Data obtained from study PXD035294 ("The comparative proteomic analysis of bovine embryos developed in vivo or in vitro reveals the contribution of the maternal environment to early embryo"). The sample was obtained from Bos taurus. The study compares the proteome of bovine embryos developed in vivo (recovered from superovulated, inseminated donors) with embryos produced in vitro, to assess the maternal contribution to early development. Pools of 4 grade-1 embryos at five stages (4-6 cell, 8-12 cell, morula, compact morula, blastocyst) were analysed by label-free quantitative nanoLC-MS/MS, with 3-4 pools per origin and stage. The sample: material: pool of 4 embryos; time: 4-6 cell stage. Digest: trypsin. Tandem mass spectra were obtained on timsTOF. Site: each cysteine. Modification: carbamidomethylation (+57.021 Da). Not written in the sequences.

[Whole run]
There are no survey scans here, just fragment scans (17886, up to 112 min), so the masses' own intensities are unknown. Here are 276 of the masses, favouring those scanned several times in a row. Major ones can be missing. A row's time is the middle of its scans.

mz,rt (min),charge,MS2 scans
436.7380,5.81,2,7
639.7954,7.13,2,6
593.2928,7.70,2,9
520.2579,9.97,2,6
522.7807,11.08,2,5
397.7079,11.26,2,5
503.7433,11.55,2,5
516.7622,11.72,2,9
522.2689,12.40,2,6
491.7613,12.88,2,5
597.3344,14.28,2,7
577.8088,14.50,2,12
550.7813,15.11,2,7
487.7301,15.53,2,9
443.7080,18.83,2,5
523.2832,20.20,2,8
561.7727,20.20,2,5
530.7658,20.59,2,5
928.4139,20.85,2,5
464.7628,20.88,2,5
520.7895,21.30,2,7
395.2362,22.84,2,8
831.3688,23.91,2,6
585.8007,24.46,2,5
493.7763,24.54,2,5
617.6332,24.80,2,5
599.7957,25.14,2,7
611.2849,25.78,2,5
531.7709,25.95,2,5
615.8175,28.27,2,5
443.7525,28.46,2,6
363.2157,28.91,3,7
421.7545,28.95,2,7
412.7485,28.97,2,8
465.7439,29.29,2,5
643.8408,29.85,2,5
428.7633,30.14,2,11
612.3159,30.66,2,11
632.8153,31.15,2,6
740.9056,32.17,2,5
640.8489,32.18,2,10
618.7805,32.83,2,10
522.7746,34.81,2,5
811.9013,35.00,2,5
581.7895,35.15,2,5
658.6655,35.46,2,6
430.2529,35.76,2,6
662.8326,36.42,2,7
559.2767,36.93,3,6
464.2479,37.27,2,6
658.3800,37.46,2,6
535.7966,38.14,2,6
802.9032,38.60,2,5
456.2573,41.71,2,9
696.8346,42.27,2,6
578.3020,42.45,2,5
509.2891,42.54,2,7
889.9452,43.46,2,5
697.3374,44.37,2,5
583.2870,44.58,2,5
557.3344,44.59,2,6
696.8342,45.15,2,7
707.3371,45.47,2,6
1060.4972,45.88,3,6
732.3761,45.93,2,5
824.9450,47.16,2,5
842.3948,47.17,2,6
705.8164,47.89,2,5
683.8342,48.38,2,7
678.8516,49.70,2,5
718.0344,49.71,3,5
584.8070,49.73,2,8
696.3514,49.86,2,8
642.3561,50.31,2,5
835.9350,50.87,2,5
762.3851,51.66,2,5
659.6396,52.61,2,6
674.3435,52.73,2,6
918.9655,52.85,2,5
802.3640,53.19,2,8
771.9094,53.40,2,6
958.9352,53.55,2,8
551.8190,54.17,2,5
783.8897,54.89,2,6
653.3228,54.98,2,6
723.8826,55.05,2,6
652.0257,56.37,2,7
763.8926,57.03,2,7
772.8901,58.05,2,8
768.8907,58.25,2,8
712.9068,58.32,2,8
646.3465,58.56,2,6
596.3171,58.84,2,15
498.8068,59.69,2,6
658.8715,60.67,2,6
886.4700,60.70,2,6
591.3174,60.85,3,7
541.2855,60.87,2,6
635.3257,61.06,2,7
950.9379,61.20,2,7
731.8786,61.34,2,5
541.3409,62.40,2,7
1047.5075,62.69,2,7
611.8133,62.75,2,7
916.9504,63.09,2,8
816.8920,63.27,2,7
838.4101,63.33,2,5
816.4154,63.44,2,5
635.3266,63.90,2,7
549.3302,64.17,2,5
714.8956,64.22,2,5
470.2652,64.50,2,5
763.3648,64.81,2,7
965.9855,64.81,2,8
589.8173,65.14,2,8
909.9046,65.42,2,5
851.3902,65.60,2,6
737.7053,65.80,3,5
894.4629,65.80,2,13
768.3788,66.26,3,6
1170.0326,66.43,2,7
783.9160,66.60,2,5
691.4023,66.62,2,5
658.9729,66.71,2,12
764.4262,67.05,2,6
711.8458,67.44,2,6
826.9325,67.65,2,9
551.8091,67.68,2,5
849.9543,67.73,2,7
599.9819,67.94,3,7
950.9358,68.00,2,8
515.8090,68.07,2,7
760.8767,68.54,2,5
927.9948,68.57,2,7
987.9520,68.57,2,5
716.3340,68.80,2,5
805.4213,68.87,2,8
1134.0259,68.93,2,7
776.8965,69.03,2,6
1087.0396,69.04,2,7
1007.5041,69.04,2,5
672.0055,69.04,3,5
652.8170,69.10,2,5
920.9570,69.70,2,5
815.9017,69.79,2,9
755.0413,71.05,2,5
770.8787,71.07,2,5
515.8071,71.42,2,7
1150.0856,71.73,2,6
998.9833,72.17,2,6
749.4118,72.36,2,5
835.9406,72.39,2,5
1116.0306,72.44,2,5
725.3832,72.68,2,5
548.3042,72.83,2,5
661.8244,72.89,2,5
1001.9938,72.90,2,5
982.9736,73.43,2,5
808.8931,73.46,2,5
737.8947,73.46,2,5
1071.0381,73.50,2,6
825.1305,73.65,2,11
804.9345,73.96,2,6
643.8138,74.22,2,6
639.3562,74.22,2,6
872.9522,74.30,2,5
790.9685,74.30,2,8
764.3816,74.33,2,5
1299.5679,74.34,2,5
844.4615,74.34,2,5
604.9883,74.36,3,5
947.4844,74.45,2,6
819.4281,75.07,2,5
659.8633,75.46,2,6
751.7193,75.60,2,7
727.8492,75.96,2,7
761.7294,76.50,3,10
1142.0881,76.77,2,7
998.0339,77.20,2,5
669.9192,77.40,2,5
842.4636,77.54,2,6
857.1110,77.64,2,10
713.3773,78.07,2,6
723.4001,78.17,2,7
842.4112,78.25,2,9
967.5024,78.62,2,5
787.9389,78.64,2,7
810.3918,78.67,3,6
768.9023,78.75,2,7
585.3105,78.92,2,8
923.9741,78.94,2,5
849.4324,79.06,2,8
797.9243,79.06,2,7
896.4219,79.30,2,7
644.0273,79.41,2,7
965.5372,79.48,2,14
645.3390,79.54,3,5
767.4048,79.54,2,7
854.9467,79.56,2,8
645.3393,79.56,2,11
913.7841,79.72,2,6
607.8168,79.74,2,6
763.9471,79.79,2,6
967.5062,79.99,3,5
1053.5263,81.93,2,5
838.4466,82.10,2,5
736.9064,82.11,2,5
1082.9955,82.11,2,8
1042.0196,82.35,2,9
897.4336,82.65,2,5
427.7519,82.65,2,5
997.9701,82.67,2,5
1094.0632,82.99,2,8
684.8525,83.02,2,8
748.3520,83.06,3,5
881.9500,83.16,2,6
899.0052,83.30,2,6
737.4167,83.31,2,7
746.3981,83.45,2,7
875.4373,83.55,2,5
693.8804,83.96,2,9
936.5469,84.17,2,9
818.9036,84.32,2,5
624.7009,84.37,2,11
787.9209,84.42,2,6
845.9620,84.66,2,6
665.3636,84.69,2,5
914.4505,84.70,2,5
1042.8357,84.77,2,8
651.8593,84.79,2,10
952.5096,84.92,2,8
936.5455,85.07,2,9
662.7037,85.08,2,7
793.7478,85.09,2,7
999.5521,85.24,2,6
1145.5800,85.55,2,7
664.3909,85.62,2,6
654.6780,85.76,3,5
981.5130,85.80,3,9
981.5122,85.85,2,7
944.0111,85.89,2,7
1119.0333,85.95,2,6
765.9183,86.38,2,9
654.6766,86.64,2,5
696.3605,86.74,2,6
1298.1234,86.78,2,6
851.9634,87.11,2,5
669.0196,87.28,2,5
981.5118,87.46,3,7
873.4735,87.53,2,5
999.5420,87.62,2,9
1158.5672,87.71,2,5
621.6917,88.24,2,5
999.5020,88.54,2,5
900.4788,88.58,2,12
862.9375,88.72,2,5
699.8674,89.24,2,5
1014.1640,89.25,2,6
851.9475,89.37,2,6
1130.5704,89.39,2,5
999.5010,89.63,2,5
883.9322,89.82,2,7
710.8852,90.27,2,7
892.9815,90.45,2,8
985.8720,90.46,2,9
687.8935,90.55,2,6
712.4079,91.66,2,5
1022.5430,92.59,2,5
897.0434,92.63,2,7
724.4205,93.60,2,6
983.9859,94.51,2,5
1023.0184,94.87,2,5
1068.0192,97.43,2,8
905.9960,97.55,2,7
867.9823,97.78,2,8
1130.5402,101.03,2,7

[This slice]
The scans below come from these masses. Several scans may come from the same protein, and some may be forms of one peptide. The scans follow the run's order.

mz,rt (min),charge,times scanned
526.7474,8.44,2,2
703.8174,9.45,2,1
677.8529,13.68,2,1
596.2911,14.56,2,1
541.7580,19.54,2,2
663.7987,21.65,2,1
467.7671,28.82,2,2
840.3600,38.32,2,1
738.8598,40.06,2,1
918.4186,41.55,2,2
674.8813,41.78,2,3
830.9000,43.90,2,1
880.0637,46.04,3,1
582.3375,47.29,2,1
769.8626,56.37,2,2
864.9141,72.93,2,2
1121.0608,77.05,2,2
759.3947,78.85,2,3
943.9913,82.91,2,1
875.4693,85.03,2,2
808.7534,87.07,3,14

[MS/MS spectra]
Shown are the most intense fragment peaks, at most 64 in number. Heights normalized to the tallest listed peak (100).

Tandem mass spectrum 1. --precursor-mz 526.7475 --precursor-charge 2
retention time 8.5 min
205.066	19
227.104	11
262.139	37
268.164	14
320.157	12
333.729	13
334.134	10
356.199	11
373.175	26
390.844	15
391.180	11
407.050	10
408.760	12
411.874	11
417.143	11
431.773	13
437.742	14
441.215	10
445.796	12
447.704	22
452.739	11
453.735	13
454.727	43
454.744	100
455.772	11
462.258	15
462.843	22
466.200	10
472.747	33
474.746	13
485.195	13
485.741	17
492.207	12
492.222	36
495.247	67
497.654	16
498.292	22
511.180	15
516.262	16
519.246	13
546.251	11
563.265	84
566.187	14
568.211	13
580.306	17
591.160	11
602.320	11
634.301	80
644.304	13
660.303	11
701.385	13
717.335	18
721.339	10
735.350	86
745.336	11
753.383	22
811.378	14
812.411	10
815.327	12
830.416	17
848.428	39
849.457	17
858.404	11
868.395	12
Peptide candidates: {"GM[+15.9949]LTAATEDK": 0.99}
Source protein: Phosphatidate cytidylyltransferase 2 (CDS2, A0JNC1)
What each peak is: 262.139 (y2+ +DK); 391.180 (y3+ +E); 492.222 (y4+ +T); 563.265 (y5+ +A); 634.301 (y6+ +A); 735.350 (y7+ +T); 848.428 (y8+ +L); 205.066 (b2+ +GM[+15.9949]); 373.175 (y3-H2O+); 717.335 (y7-H2O+); 830.416 (y8-H2O+); 644.304 (b7-H2O+)

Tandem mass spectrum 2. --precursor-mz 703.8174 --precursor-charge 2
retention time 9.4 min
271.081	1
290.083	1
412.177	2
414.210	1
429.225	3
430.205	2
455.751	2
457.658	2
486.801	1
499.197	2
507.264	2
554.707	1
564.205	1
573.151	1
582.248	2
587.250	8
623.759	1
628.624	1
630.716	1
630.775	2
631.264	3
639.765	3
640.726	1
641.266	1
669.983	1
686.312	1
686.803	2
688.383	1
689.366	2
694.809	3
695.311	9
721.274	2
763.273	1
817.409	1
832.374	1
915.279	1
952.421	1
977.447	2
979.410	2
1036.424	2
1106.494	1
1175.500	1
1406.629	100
Peptide candidates: {"KGDECEFLGHSK": 0.99}
Source protein: Elongation factor Tu, mitochondrial (TUFM, P49410)
What each peak is: 688.383 (y6+); 817.409 (y7+ +E); 977.447 (y8+ +C); 1106.494 (y9+ +E); 639.765 (y11++ +GD); 979.410 (b8+); 1036.424 (b9+ +G); 587.250 (b10++ +H); 630.775 (b11++ +S); 631.264 (y11-NH3++); 412.177 (b4-H2O+); 694.809 (precursor-H2O++); 695.311 (precursor-NH3++); 1406.629 (precursor+)

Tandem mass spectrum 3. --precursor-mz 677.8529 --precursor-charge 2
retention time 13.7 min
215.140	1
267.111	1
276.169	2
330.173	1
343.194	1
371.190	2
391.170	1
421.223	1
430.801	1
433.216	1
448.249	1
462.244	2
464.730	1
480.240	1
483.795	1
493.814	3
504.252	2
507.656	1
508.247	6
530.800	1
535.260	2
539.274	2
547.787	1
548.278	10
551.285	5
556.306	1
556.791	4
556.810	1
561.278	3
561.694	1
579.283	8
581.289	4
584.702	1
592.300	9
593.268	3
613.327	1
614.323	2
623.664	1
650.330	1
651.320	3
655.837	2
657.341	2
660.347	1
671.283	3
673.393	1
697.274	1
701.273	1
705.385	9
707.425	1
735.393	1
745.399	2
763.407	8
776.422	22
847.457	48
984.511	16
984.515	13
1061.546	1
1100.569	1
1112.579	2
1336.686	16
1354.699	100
Peptide candidates: {"ELQHAALGSTATR": 0.99}
Source protein: Secretory carrier-associated membrane protein 3 (SCAMP3, Q58DR5)
What each peak is: 276.169 (y2+ +TR); 448.249 (y4+ +TA); 592.300 (y6+ +GS); 705.385 (y7+ +L); 776.422 (y8+ +A); 847.457 (y9+ +A); 984.515 (y10+ +H); 1112.579 (y11+ +Q); 556.791 (y11++); 613.327 (y12++ +L); 371.190 (b3+ +ELQ); 508.247 (b4+ +H); 579.283 (b5+ +A); 650.330 (b6+ +A); 763.407 (b7+ +L); 330.173 (y3-NH3+); 547.787 (y11-H2O++); 548.278 (y11-NH3++); 561.278 (b5-H2O+); 745.399 (b7-H2O+); 1061.546 (b11-H2O+); 215.140 (a2+); 343.194 (a3+); 1354.699 (precursor+)

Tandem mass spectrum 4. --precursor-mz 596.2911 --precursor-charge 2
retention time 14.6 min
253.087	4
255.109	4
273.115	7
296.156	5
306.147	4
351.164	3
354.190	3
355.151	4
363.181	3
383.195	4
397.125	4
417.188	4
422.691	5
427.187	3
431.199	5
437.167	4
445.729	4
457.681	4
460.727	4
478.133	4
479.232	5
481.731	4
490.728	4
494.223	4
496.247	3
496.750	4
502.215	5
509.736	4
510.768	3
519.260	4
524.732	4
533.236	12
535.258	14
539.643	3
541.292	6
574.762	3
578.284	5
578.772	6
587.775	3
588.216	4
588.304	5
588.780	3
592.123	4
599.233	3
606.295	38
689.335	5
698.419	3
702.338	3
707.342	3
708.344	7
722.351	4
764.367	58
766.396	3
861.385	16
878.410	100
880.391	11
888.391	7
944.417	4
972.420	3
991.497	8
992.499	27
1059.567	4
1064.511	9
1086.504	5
Peptide candidates: {"AEINGTAQTMR": 0.99}
Source protein: NLR family pyrin domain containing 14 (NLRP14, A0A3Q1LRH3)
What each peak is: 535.258 (y4+); 606.295 (y5+ +A); 707.342 (y6+ +T); 764.367 (y7+ +G); 878.410 (y8+ +N); 496.247 (y9++ +I); 689.335 (y6-H2O+); 861.385 (y8-NH3+); 296.156 (b3-H2O+); 587.775 (precursor-NH3++); 273.115 (int NGT)

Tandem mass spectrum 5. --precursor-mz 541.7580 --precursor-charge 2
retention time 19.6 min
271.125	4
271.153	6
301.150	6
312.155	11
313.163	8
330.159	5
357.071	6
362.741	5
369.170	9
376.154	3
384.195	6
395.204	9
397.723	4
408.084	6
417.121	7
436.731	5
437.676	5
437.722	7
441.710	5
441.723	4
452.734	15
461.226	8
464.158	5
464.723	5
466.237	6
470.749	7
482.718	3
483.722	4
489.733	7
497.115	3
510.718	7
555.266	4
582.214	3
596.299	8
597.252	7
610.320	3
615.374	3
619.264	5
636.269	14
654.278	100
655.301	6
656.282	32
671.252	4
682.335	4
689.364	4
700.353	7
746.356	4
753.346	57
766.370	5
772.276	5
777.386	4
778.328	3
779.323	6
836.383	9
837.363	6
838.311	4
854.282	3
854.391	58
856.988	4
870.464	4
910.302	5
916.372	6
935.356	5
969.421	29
Peptide candidates: {"LDTVGSDGYR": 0.99}
Source protein: Prostaglandin F2 receptor negative regulator (PTGFRN, F1MT41)
What each peak is: 395.204 (y3+ +GYR); 597.252 (y5+ +SD); 654.278 (y6+ +G); 753.346 (y7+ +V); 854.391 (y8+ +T); 969.421 (y9+ +D); 330.159 (b3+ +LDT); 636.269 (y6-H2O+); 836.383 (y8-H2O+); 837.363 (y8-NH3+); 312.155 (b3-H2O+); 555.266 (b6-H2O+)

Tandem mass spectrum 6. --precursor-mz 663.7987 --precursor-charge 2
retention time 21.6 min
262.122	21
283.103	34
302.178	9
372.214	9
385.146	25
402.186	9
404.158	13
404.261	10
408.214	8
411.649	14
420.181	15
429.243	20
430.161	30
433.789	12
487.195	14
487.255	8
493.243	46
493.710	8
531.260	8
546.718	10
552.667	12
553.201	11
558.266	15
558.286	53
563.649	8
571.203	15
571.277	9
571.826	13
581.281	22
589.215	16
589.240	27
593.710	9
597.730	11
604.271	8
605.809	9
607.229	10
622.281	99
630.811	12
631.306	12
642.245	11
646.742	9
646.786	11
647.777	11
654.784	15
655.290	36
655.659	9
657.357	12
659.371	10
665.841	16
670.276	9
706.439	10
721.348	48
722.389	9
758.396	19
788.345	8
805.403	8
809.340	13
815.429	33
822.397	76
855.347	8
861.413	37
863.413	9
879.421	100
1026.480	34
Peptide candidates: {"EGNFGTVEGAM[+15.9949]AK": 0.99}
Source protein: Prostaglandin E synthase 2 (PTGES2, Q66LN0)
What each peak is: 493.243 (y5+); 622.281 (y6+ +E); 721.348 (y7+ +V); 822.397 (y8+ +T); 879.421 (y9+ +G); 1026.480 (y10+ +F); 429.243 (y5-CH4SO+); 558.286 (y6-CH4SO+); 604.271 (y6-H2O+); 758.396 (y8-CH4SO+); 861.413 (y9-H2O+); 283.103 (b3-H2O+); 430.161 (b4-H2O+); 487.195 (b5-H2O+); 589.215 (b6-NH3+); 654.784 (precursor-H2O++); 655.290 (precursor-NH3++); 420.181 (int NFGT)

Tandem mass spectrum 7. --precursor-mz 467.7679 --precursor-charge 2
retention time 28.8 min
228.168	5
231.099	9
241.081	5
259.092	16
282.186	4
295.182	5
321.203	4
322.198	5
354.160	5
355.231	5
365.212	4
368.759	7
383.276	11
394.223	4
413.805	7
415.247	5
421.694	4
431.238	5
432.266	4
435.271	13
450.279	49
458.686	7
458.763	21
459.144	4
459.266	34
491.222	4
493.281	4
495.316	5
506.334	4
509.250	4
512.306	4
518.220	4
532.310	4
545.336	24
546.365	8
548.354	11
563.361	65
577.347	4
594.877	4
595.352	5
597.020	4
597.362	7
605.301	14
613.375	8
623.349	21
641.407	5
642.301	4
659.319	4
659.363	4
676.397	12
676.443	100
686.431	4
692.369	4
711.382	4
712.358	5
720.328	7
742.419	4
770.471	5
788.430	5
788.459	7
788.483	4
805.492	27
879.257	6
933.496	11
Peptide candidates: {"EELIRFK": 0.98}
Source protein: NLR family pyrin domain containing 14 (NLRP14, A0A3Q1LRH3)
What each peak is: 450.279 (y3+ +RFK); 563.361 (y4+ +I); 282.186 (y4++); 676.443 (y5+ +L); 805.492 (y6+ +E); 259.092 (b2+ +EE); 788.430 (b6+); 788.459 (y6-NH3+); 241.081 (b2-H2O+); 354.160 (b3-H2O+); 623.349 (b5-H2O+); 231.099 (a2+); 458.763 (precursor-H2O++); 459.266 (precursor-NH3++); 383.276 (int LIR)

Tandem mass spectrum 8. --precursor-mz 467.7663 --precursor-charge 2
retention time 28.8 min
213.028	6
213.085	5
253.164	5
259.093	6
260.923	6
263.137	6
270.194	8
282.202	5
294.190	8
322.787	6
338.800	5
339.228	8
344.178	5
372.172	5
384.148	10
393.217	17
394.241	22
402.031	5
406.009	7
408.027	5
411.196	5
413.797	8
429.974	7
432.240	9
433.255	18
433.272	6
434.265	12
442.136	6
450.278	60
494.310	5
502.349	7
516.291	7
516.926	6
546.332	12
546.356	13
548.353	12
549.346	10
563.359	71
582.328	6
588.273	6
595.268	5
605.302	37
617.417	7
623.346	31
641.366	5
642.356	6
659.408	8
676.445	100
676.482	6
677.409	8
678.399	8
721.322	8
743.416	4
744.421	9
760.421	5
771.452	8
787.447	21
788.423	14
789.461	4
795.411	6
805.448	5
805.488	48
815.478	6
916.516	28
The same precursor as scan 7 and at about the same time. The peaks in common include that scan's b2+, b6+, y3+, y4+, y5+ and y6+.
Peptide candidates: {"EELIRFK": 0.99}
Source protein: NLR family pyrin domain containing 14 (NLRP14, A0A3Q1LRH3)
What each peak is: 450.278 (y3+ +RFK); 563.359 (y4+ +I); 676.445 (y5+ +L); 805.488 (y6+ +E); 259.093 (b2+ +EE); 372.172 (b3+ +L); 641.366 (b5+ +IR); 788.423 (b6+ +F); 433.255 (y3-NH3+); 546.332 (y4-NH3+); 659.408 (y5-NH3+); 394.241 (y6-H2O++); 623.346 (b5-H2O+); 344.178 (a3+)

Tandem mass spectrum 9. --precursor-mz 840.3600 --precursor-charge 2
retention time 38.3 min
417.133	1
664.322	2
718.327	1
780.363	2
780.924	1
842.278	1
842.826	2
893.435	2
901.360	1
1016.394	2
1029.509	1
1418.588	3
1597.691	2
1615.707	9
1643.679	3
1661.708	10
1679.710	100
Peptide candidates: {"EDQYDHLDAADM[+15.9949]LK": 0.90}
Source protein: Heat shock 70 kDa protein 4 (HSPA4, E1BBY7)
What each peak is: 664.322 (y6+); 1029.509 (y9+ +HLD); 718.327 (y12++ +QYD); 901.360 (b7+); 1016.394 (b8+ +D); 1679.710 (precursor+)

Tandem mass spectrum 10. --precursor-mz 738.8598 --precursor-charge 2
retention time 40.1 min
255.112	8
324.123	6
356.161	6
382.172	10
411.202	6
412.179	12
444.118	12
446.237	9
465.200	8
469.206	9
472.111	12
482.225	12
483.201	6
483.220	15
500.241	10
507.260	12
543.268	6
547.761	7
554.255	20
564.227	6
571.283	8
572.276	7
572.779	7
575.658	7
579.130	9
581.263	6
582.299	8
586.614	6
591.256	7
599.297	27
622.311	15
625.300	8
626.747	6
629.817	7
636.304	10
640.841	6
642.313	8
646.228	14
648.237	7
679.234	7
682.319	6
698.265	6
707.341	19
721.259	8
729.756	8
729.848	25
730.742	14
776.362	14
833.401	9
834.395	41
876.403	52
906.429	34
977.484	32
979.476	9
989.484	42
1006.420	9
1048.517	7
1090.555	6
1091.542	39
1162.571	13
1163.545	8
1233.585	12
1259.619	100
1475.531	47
Peptide candidates: {"TAAANAAAGAAENAFR": 0.99}
Source protein: Secretory carrier-associated membrane protein 3 (SCAMP3, Q58DR5)
What each peak is: 507.260 (y4+); 636.304 (y5+ +E); 707.341 (y6+ +A); 906.429 (y9+ +AGA); 977.484 (y10+ +A); 1048.517 (y11+ +A); 1162.571 (y12+ +N); 1233.585 (y13+ +A); 500.241 (b6+); 571.283 (b7+ +A); 642.313 (b8+ +A); 572.779 (y12-H2O++); 411.202 (b5-H2O+); 412.179 (b5-NH3+); 482.225 (b6-H2O+); 483.220 (b6-NH3+); 554.255 (b7-NH3+); 625.300 (b8-NH3+); 682.319 (b9-NH3+); 729.848 (precursor-H2O++)

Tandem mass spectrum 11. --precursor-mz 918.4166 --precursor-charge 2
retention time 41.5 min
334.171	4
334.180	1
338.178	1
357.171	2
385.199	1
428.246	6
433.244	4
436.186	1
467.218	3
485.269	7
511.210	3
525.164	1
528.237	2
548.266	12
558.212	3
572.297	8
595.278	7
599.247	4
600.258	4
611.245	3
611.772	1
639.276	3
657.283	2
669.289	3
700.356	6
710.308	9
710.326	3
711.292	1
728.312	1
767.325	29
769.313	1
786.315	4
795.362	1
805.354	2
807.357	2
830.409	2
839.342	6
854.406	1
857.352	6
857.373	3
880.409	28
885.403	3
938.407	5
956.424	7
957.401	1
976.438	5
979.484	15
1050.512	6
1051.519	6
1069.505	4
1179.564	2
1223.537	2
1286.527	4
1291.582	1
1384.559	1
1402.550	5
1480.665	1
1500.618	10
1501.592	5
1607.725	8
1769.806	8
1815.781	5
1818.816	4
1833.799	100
Peptide candidates: {"EVQGDQEAVLGDGAEYR": 0.99}
Source protein: NLR family pyrin domain containing 14 (NLRP14, A0A3Q1LRH3)
What each peak is: 338.178 (y2+ +YR); 467.218 (y3+ +E); 595.278 (y5+ +GA); 710.308 (y6+ +D); 767.325 (y7+ +G); 880.409 (y8+ +L); 979.484 (y9+ +V); 1050.512 (y10+ +A); 1179.564 (y11+ +E); 1607.725 (y15+); 357.171 (b3+ +EVQ); 657.283 (b6+ +GDQ); 786.315 (b7+ +E); 857.373 (b8+ +A); 956.424 (b9+ +V); 1069.505 (b10+ +L); 795.362 (y15-H2O++); 511.210 (b5-H2O+); 639.276 (b6-H2O+); 769.313 (b7-NH3+); 839.342 (b8-H2O+); 938.407 (b9-H2O+); 1051.519 (b10-H2O+); 1223.537 (b12-H2O+); 1480.665 (b15-H2O+)

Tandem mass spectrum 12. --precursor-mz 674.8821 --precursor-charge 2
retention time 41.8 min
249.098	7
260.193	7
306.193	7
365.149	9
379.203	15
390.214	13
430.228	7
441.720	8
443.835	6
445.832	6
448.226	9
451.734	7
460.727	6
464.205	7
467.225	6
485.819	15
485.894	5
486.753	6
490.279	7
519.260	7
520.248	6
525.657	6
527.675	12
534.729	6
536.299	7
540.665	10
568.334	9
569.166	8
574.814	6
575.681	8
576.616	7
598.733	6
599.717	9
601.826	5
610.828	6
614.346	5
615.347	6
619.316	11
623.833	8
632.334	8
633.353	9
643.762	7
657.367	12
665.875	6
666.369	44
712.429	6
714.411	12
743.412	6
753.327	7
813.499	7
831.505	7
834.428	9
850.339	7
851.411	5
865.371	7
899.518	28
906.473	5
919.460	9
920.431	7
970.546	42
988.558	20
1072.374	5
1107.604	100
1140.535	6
Peptide candidates: {"IQHASVVD[-18.0106]SLGLK": 0.60, "IQHASVVDS[-18.0106]LGLK": 0.25}
The site of the modification is ambiguous.
Source protein: Zona pellucida sperm-binding protein 2 (ZP2, Q9BH10)
What each peak is under the best match: 260.193 (y2+ +LK); 614.346 (y6+); 899.518 (y9+ +SVV); 970.546 (y10+ +A); 1107.604 (y11+ +H); 379.203 (b3+ +IQH); 919.460 (b9+); 601.826 (b12++ +LGL); 519.260 (b5-H2O+); 520.248 (b5-NH3+); 619.316 (b6-NH3+); 665.875 (precursor-H2O++); 666.369 (precursor-NH3++)

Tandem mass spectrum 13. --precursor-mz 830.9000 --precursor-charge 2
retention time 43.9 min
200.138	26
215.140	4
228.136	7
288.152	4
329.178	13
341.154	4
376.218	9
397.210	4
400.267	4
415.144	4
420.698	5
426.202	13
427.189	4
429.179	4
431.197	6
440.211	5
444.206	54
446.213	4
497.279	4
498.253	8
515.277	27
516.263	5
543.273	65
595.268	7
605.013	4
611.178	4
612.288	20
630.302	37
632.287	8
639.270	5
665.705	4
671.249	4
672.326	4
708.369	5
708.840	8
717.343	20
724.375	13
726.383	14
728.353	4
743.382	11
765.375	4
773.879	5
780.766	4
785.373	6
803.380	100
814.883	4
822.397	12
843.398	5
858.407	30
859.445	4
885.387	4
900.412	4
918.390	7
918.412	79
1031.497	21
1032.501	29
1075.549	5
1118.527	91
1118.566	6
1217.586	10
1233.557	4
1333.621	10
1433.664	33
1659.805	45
Peptide candidates: {"NITDVSLDPSDQQTK": 0.99}
Source protein: Importin subunit alpha-8 (KPNA7, C1JZ66)
What each peak is: 376.218 (y3+ +QTK); 803.380 (y7+); 918.412 (y8+ +D); 1031.497 (y9+ +L); 516.263 (y9++); 1118.527 (y10+ +S); 1217.586 (y11+ +V); 1433.664 (y13+ +TD); 717.343 (y13++); 773.879 (y14++ +I); 228.136 (b2+ +NI); 329.178 (b3+ +T); 444.206 (b4+ +D); 543.273 (b5+ +V); 630.302 (b6+ +S); 743.382 (b7+ +L); 858.407 (b8+ +D); 785.373 (y7-H2O+); 900.412 (y8-H2O+); 708.840 (y13-NH3++); 765.375 (y14-NH3++); 426.202 (b4-H2O+); 427.189 (b4-NH3+); 612.288 (b6-H2O+); 200.138 (a2+); 515.277 (a5+); 822.397 (precursor-NH3++); 215.140 (int IT); 415.144 (int DPSD)

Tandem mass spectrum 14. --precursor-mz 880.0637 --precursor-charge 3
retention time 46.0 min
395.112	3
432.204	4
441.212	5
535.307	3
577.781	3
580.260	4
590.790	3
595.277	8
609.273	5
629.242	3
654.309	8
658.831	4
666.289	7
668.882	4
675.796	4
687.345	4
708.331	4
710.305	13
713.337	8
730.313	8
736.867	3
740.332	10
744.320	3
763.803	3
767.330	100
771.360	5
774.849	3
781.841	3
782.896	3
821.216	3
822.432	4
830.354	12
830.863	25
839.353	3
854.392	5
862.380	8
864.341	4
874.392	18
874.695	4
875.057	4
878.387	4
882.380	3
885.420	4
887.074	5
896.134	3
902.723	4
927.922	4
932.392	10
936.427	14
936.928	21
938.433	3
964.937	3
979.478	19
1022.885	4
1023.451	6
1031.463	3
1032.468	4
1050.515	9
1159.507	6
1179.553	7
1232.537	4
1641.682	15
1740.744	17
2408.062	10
Relative to scan 11, the neutral mass is about 802.35 Da heavier. Shared peaks include scan 11's y5+, y6+, y7+, y9+, y10+ and y11+. Moved by the same mass: that scan's b3+ to 1159.507 (b10+ here).
Peptide candidates: {"TEDTEAREVQGDQEAVLGDGAEYR": 0.99}
Source protein: NLR family pyrin domain containing 14 (NLRP14, A0A3Q1LRH3)
What each peak is: 595.277 (y5+); 710.305 (y6+ +D); 767.330 (y7+ +G); 979.478 (y9+ +VL); 1050.515 (y10+ +A); 1179.553 (y11+ +E); 654.309 (y12++ +Q); 740.332 (y14++ +GD); 2408.062 (y22+); 932.392 (b8+); 1031.463 (b9+ +V); 1159.507 (b10+ +Q); 580.260 (b10++); 666.289 (b12++ +GD); 730.313 (b13++ +Q); 830.354 (b15++ +EA); 936.427 (b17++ +VL); 964.937 (b18++ +G); 1232.537 (b23++); 629.242 (b6-H2O+); 1641.682 (b15-H2O+); 1740.744 (b16-H2O+); 927.922 (b17-NH3++); 874.392 (precursor-NH3+++); 936.928 (b17++ iso1); 1032.468 (b9+ iso1)

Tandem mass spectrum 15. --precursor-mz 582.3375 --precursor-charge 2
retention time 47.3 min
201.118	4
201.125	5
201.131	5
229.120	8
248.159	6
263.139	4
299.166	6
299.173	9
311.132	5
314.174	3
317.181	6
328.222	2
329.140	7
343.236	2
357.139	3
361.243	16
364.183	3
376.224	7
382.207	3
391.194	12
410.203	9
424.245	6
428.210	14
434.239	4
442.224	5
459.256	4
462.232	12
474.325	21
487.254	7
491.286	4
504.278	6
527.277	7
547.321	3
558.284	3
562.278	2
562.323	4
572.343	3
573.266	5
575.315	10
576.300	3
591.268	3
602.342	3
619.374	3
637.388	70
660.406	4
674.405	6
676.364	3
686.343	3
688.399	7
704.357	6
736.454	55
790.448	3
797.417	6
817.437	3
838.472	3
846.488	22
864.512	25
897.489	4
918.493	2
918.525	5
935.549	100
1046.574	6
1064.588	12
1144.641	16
Peptide candidates: {"VEAQVYILTK": 0.99}
Source protein: Elongation factor Tu, mitochondrial (TUFM, P49410)
What each peak is: 248.159 (y2+ +TK); 361.243 (y3+ +L); 474.325 (y4+ +I); 637.388 (y5+ +Y); 736.454 (y6+ +V); 864.512 (y7+ +Q); 935.549 (y8+ +A); 1064.588 (y9+ +E); 428.210 (b4+); 527.277 (b5+ +V); 619.374 (y5-H2O+); 424.245 (y7-NH3++); 918.525 (y8-NH3+); 1046.574 (y9-H2O+); 410.203 (b4-H2O+); 263.139 (int VY); 311.132 (int EAQ-H2O); 328.222 (int ILT); 329.140 (int EAQ); 391.194 (int QVY); 462.232 (int AQVY); 491.286 (int YILT); 504.278 (int QVYI)

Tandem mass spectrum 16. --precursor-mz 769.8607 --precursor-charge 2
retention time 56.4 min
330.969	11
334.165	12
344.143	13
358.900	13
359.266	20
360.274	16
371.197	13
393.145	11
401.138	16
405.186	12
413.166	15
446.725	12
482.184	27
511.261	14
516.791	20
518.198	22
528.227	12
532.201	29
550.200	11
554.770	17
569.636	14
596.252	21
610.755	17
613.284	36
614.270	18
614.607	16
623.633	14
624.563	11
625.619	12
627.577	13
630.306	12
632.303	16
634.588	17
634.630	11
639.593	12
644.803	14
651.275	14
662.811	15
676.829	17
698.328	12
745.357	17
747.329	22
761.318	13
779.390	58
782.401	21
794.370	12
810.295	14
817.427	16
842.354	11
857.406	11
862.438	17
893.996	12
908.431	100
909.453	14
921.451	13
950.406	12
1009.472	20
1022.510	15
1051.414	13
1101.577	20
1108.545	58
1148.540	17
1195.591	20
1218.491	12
Peptide candidates: {"DVESSIESDM[+15.9949]ALVK": 0.99}
Source protein: Microtubule-associated protein 4 (MAP4, P36225)
What each peak is: 359.266 (y3+ +LVK); 779.390 (y7+); 908.431 (y8+ +E); 511.261 (y9++ +I); 1108.545 (y10+ +S); 662.811 (y12++ +ES); 344.143 (b3+ +DVE); 413.166 (b4-H2O+); 613.284 (b6-H2O+)

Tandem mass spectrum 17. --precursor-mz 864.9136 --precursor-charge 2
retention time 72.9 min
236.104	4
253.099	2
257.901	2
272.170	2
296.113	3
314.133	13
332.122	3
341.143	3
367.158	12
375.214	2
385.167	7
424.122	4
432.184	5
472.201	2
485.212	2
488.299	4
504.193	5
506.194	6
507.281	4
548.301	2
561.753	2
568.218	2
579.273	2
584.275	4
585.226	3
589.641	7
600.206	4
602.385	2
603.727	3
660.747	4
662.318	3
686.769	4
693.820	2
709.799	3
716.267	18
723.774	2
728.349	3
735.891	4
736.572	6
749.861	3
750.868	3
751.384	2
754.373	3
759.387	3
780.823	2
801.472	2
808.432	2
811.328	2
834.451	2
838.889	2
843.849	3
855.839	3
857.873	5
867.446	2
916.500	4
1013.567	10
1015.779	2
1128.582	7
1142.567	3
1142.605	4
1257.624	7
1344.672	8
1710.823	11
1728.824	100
Peptide candidates: {"DPTASEDPEWILVEK": 0.99}
Source protein: Reticulocalbin-2 (RCN2, Q0VCQ9)
What each peak is: 375.214 (y3+ +VEK); 488.299 (y4+ +L); 916.500 (y7+ +EWI); 1013.567 (y8+ +P); 507.281 (y8++); 1128.582 (y9+ +D); 1257.624 (y10+ +E); 1344.672 (y11+ +S); 314.133 (b3+ +DPT); 385.167 (b4+ +A); 472.201 (b5+ +S); 716.267 (b7+ +ED); 749.861 (y13-H2O++); 367.158 (b4-H2O+); 1728.824 (precursor+)

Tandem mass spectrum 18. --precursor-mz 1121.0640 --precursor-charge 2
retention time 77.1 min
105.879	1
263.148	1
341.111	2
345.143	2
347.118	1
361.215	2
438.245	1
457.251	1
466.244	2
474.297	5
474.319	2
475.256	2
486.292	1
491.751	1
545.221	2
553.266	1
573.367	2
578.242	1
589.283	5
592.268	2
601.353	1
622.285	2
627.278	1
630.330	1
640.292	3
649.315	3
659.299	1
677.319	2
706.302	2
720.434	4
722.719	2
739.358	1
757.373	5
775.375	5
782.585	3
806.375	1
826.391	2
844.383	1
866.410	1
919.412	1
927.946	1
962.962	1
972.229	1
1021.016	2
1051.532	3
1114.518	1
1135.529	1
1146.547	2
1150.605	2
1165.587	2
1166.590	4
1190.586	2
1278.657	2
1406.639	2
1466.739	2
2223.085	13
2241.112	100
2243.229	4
Peptide candidates: {"ISVSSDSVSTLNSEDFVLVSR": 0.99}
Source protein: Rab GTPase-activating protein 1 (RABGAP1, F1N746)
What each peak is: 361.215 (y3+ +VSR); 474.297 (y4+ +L); 573.367 (y5+ +V); 720.434 (y6+ +F); 1051.532 (y9+ +SED); 1165.587 (y10+ +N); 1278.657 (y11+ +L); 1466.739 (y13+ +ST); 927.946 (y17++); 1021.016 (y19++ +VS); 589.283 (b6+); 775.375 (b8+ +SV); 1190.586 (b12+); 1406.639 (b14+ +SE); 962.962 (y18-NH3++); 757.373 (b8-H2O+); 844.383 (b9-H2O+); 2241.112 (precursor+)

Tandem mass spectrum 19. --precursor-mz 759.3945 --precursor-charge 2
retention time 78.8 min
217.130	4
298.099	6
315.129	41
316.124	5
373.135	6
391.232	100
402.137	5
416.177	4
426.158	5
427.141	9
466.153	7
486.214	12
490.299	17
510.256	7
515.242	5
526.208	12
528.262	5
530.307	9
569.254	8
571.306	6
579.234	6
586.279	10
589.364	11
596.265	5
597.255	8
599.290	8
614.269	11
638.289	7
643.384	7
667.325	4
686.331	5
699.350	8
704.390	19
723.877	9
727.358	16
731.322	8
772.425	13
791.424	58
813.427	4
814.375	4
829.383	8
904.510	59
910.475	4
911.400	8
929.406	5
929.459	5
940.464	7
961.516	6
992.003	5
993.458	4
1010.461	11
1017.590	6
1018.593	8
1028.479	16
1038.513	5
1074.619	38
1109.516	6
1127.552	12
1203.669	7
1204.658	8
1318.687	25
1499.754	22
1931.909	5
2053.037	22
Peptide candidates: {"AQDEGLLSDVVPFK": 0.99}
Source protein: Trifunctional enzyme subunit beta, mitochondrial (HADHB, O46629)
What each peak is: 391.232 (y3+ +PFK); 490.299 (y4+ +V); 589.364 (y5+ +V); 704.390 (y6+ +D); 791.424 (y7+ +S); 904.510 (y8+ +L); 1017.590 (y9+ +L); 1074.619 (y10+ +G); 1203.669 (y11+ +E); 1318.687 (y12+ +D); 723.877 (y13++ +Q); 315.129 (b3+ +AQD); 614.269 (b6+ +EGL); 727.358 (b7+ +L); 814.375 (b8+ +S); 929.406 (b9+ +D); 1028.479 (b10+ +V); 1127.552 (b11+ +V); 298.099 (b3-NH3+); 426.158 (b4-H2O+); 427.141 (b4-NH3+); 596.265 (b6-H2O+); 597.255 (b6-NH3+); 911.400 (b9-H2O+); 1010.461 (b10-H2O+); 586.279 (a6+); 373.135 (int QDE)

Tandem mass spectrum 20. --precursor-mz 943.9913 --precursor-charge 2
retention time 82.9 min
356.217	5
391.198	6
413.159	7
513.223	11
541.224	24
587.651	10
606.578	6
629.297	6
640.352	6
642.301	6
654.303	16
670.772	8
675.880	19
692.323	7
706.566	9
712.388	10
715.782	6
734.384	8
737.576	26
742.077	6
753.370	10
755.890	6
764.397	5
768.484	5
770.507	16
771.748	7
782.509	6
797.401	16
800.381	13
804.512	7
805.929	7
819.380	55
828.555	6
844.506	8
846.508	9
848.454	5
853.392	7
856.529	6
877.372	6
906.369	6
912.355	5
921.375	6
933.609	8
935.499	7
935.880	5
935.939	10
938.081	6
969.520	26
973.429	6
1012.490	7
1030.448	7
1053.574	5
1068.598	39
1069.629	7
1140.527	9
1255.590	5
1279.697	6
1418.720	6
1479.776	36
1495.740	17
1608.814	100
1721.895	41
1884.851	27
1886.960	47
Peptide candidates: {"LLELQDTRVPNAEEIF": 0.98}
Source protein: Probable threonine--tRNA ligase, cytoplasmic (TARS2, F1MX06)
What each peak is: 819.380 (y7+); 356.217 (b3+ +LLE); 712.388 (b6+ +LQD); 969.520 (b8+ +TR); 1068.598 (b9+ +V); 1279.697 (b11+ +PN); 640.352 (b11++); 675.880 (b12++ +A); 1479.776 (b13+ +E); 1608.814 (b14+ +E); 1721.895 (b15+ +I); 541.224 (int PNAEE); 654.303 (int PNAEEI)

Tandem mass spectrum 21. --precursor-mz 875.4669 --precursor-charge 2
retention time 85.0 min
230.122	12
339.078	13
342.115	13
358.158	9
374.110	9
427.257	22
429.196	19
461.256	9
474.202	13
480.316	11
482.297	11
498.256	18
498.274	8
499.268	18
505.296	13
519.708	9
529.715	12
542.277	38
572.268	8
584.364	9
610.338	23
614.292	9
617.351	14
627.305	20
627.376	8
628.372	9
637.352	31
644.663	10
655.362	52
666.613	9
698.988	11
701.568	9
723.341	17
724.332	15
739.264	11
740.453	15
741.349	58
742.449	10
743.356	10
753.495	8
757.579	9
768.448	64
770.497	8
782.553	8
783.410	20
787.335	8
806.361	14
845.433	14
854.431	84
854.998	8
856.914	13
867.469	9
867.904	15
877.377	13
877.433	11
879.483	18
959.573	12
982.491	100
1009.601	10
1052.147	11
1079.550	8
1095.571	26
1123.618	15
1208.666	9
Peptide candidates: {"LALDELLQLNEPEPR": 0.99}
Source protein: Adenosine deaminase domain-containing protein 1 (ADAD1, A0AAA9TA03)
What each peak is: 498.274 (y4+); 627.305 (y5+ +E); 741.349 (y6+ +N); 854.431 (y7+ +L); 982.491 (y8+ +Q); 1095.571 (y9+ +L); 1208.666 (y10+ +L); 783.410 (y13++ +LDE); 542.277 (b5+); 655.362 (b6+ +L); 768.448 (b7+ +L); 1009.601 (b9+ +QL); 1123.618 (b10+ +N); 723.341 (y6-H2O+); 724.332 (y6-NH3+); 637.352 (b6-H2O+); 879.483 (b8-NH3+); 740.453 (a7+); 358.158 (int LDE); 429.196 (int ALDE)

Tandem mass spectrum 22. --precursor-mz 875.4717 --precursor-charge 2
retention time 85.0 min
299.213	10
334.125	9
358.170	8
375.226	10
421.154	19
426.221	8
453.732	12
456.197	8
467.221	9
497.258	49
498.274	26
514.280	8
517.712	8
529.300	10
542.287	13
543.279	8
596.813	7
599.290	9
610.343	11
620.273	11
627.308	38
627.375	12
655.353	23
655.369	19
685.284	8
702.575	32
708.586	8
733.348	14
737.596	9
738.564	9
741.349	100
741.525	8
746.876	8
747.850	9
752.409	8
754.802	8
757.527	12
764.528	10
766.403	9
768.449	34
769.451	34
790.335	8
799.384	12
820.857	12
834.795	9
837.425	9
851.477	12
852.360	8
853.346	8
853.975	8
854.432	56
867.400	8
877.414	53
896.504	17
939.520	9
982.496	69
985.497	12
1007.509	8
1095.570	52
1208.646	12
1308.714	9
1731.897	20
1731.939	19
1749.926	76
Same precursor as scan 21 and at about the same time. The peaks in common include that scan's b7+, y4+, y5+, y6+, y7+, y8+, y9+ and y10+.
Peptide candidates: {"LALDELLQLNEPEPR": 0.99}
Source protein: Adenosine deaminase domain-containing protein 1 (ADAD1, A0AAA9TA03)
What each peak is: 498.274 (y4+); 627.308 (y5+ +E); 741.349 (y6+ +N); 854.432 (y7+ +L); 982.496 (y8+ +Q); 1095.570 (y9+ +L); 1208.646 (y10+ +L); 542.287 (b5+); 655.369 (b6+ +L); 768.449 (b7+ +L); 896.504 (b8+ +Q); 837.425 (y7-NH3+); 1749.926 (precursor+); 769.451 (b7+ iso1)

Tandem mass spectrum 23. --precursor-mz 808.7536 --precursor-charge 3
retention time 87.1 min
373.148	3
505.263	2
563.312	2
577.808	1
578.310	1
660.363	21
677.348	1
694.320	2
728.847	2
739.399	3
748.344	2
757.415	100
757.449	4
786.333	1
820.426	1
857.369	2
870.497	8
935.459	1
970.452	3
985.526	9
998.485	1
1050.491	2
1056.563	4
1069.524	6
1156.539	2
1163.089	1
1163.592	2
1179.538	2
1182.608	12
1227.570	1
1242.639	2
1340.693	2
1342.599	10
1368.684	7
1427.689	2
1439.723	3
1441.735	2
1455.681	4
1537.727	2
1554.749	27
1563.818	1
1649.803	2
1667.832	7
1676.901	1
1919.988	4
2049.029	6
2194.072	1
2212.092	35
Peptide candidates: {"VIYENEIHALWADLPPSTISR": 0.99}
Source protein: Zona pellucida sperm-binding protein 2 (ZP2, Q9BH10)
What each peak is: 563.312 (y5+); 660.363 (y6+ +P); 757.415 (y7+ +P); 870.497 (y8+ +L); 985.526 (y9+ +D); 1056.563 (y10+ +A); 1242.639 (y11+ +W); 1563.818 (y14+ +HAL); 1676.901 (y15+ +I); 1919.988 (y17+ +NE); 2049.029 (y18+ +E); 2212.092 (y19+ +Y); 1163.089 (y20++ +I); 505.263 (b4+); 748.344 (b6+ +NE); 998.485 (b8+ +IH); 1069.524 (b9+ +A); 1182.608 (b10+ +L); 1368.684 (b11+ +W); 1439.723 (b12+ +A); 1554.749 (b13+ +D); 1667.832 (b14+ +L); 739.399 (y7-H2O+); 2194.072 (y19-H2O+); 1537.727 (b13-NH3+); 1340.693 (a11+); 373.148 (int WAD); 1163.592 (y20++ iso1)

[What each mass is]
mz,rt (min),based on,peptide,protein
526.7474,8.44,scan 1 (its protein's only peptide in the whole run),GM[+15.9949]LTAATEDK,CDS2 (rests on one peptide)
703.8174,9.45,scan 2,KGDECEFLGHSK,TUFM
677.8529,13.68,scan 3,ELQHAALGSTATR,SCAMP3
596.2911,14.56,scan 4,AEINGTAQTMR,NLRP14
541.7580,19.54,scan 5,LDTVGSDGYR,PTGFRN
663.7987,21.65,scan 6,EGNFGTVEGAM[+15.9949]AK,PTGES2
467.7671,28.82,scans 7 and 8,EELIRFK,NLRP14
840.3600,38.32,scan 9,EDQYDHLDAADM[+15.9949]LK,HSPA4
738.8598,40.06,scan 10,TAAANAAAGAAENAFR,SCAMP3
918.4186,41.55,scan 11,EVQGDQEAVLGDGAEYR,NLRP14
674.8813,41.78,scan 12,IQHASVVD[-18.0106]SLGLK (site uncertain),ZP2
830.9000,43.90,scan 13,NITDVSLDPSDQQTK,KPNA7
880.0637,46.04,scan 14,TEDTEAREVQGDQEAVLGDGAEYR,NLRP14
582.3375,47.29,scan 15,VEAQVYILTK,TUFM
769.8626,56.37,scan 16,DVESSIESDM[+15.9949]ALVK,MAP4
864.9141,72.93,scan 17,DPTASEDPEWILVEK,RCN2
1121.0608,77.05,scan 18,ISVSSDSVSTLNSEDFVLVSR,RABGAP1
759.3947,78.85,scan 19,AQDEGLLSDVVPFK,HADHB
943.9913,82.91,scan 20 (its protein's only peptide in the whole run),LLELQDTRVPNAEEIF,TARS2 (rests on one peptide)
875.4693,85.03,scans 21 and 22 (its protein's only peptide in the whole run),LALDELLQLNEPEPR,ADAD1 (rests on one peptide)
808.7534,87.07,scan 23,VIYENEIHALWADLPPSTISR,ZP2

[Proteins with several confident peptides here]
- Scans 2 and 15: 2 peptides of Elongation factor Tu, mitochondrial (TUFM, P49410). These scans cover residues 286-297 and 352-361 of its 452 residues.
- Scans 3 and 10: 2 peptides of Secretory carrier-associated membrane protein 3 (SCAMP3, Q58DR5). These scans cover residues 119-131 and 330-345 of its 347 residues.
- Scans 4, 7, 8, 11 and 14: 4 peptides of NLR family pyrin domain containing 14 (NLRP14, A0A3Q1LRH3). These scans cover residues 25-31 and 94-128 of its 1096 residues.
- Scans 12 and 23: 2 peptides of Zona pellucida sperm-binding protein 2 (ZP2, Q9BH10). These scans cover residues 68-80 and 430-450 of its 713 residues.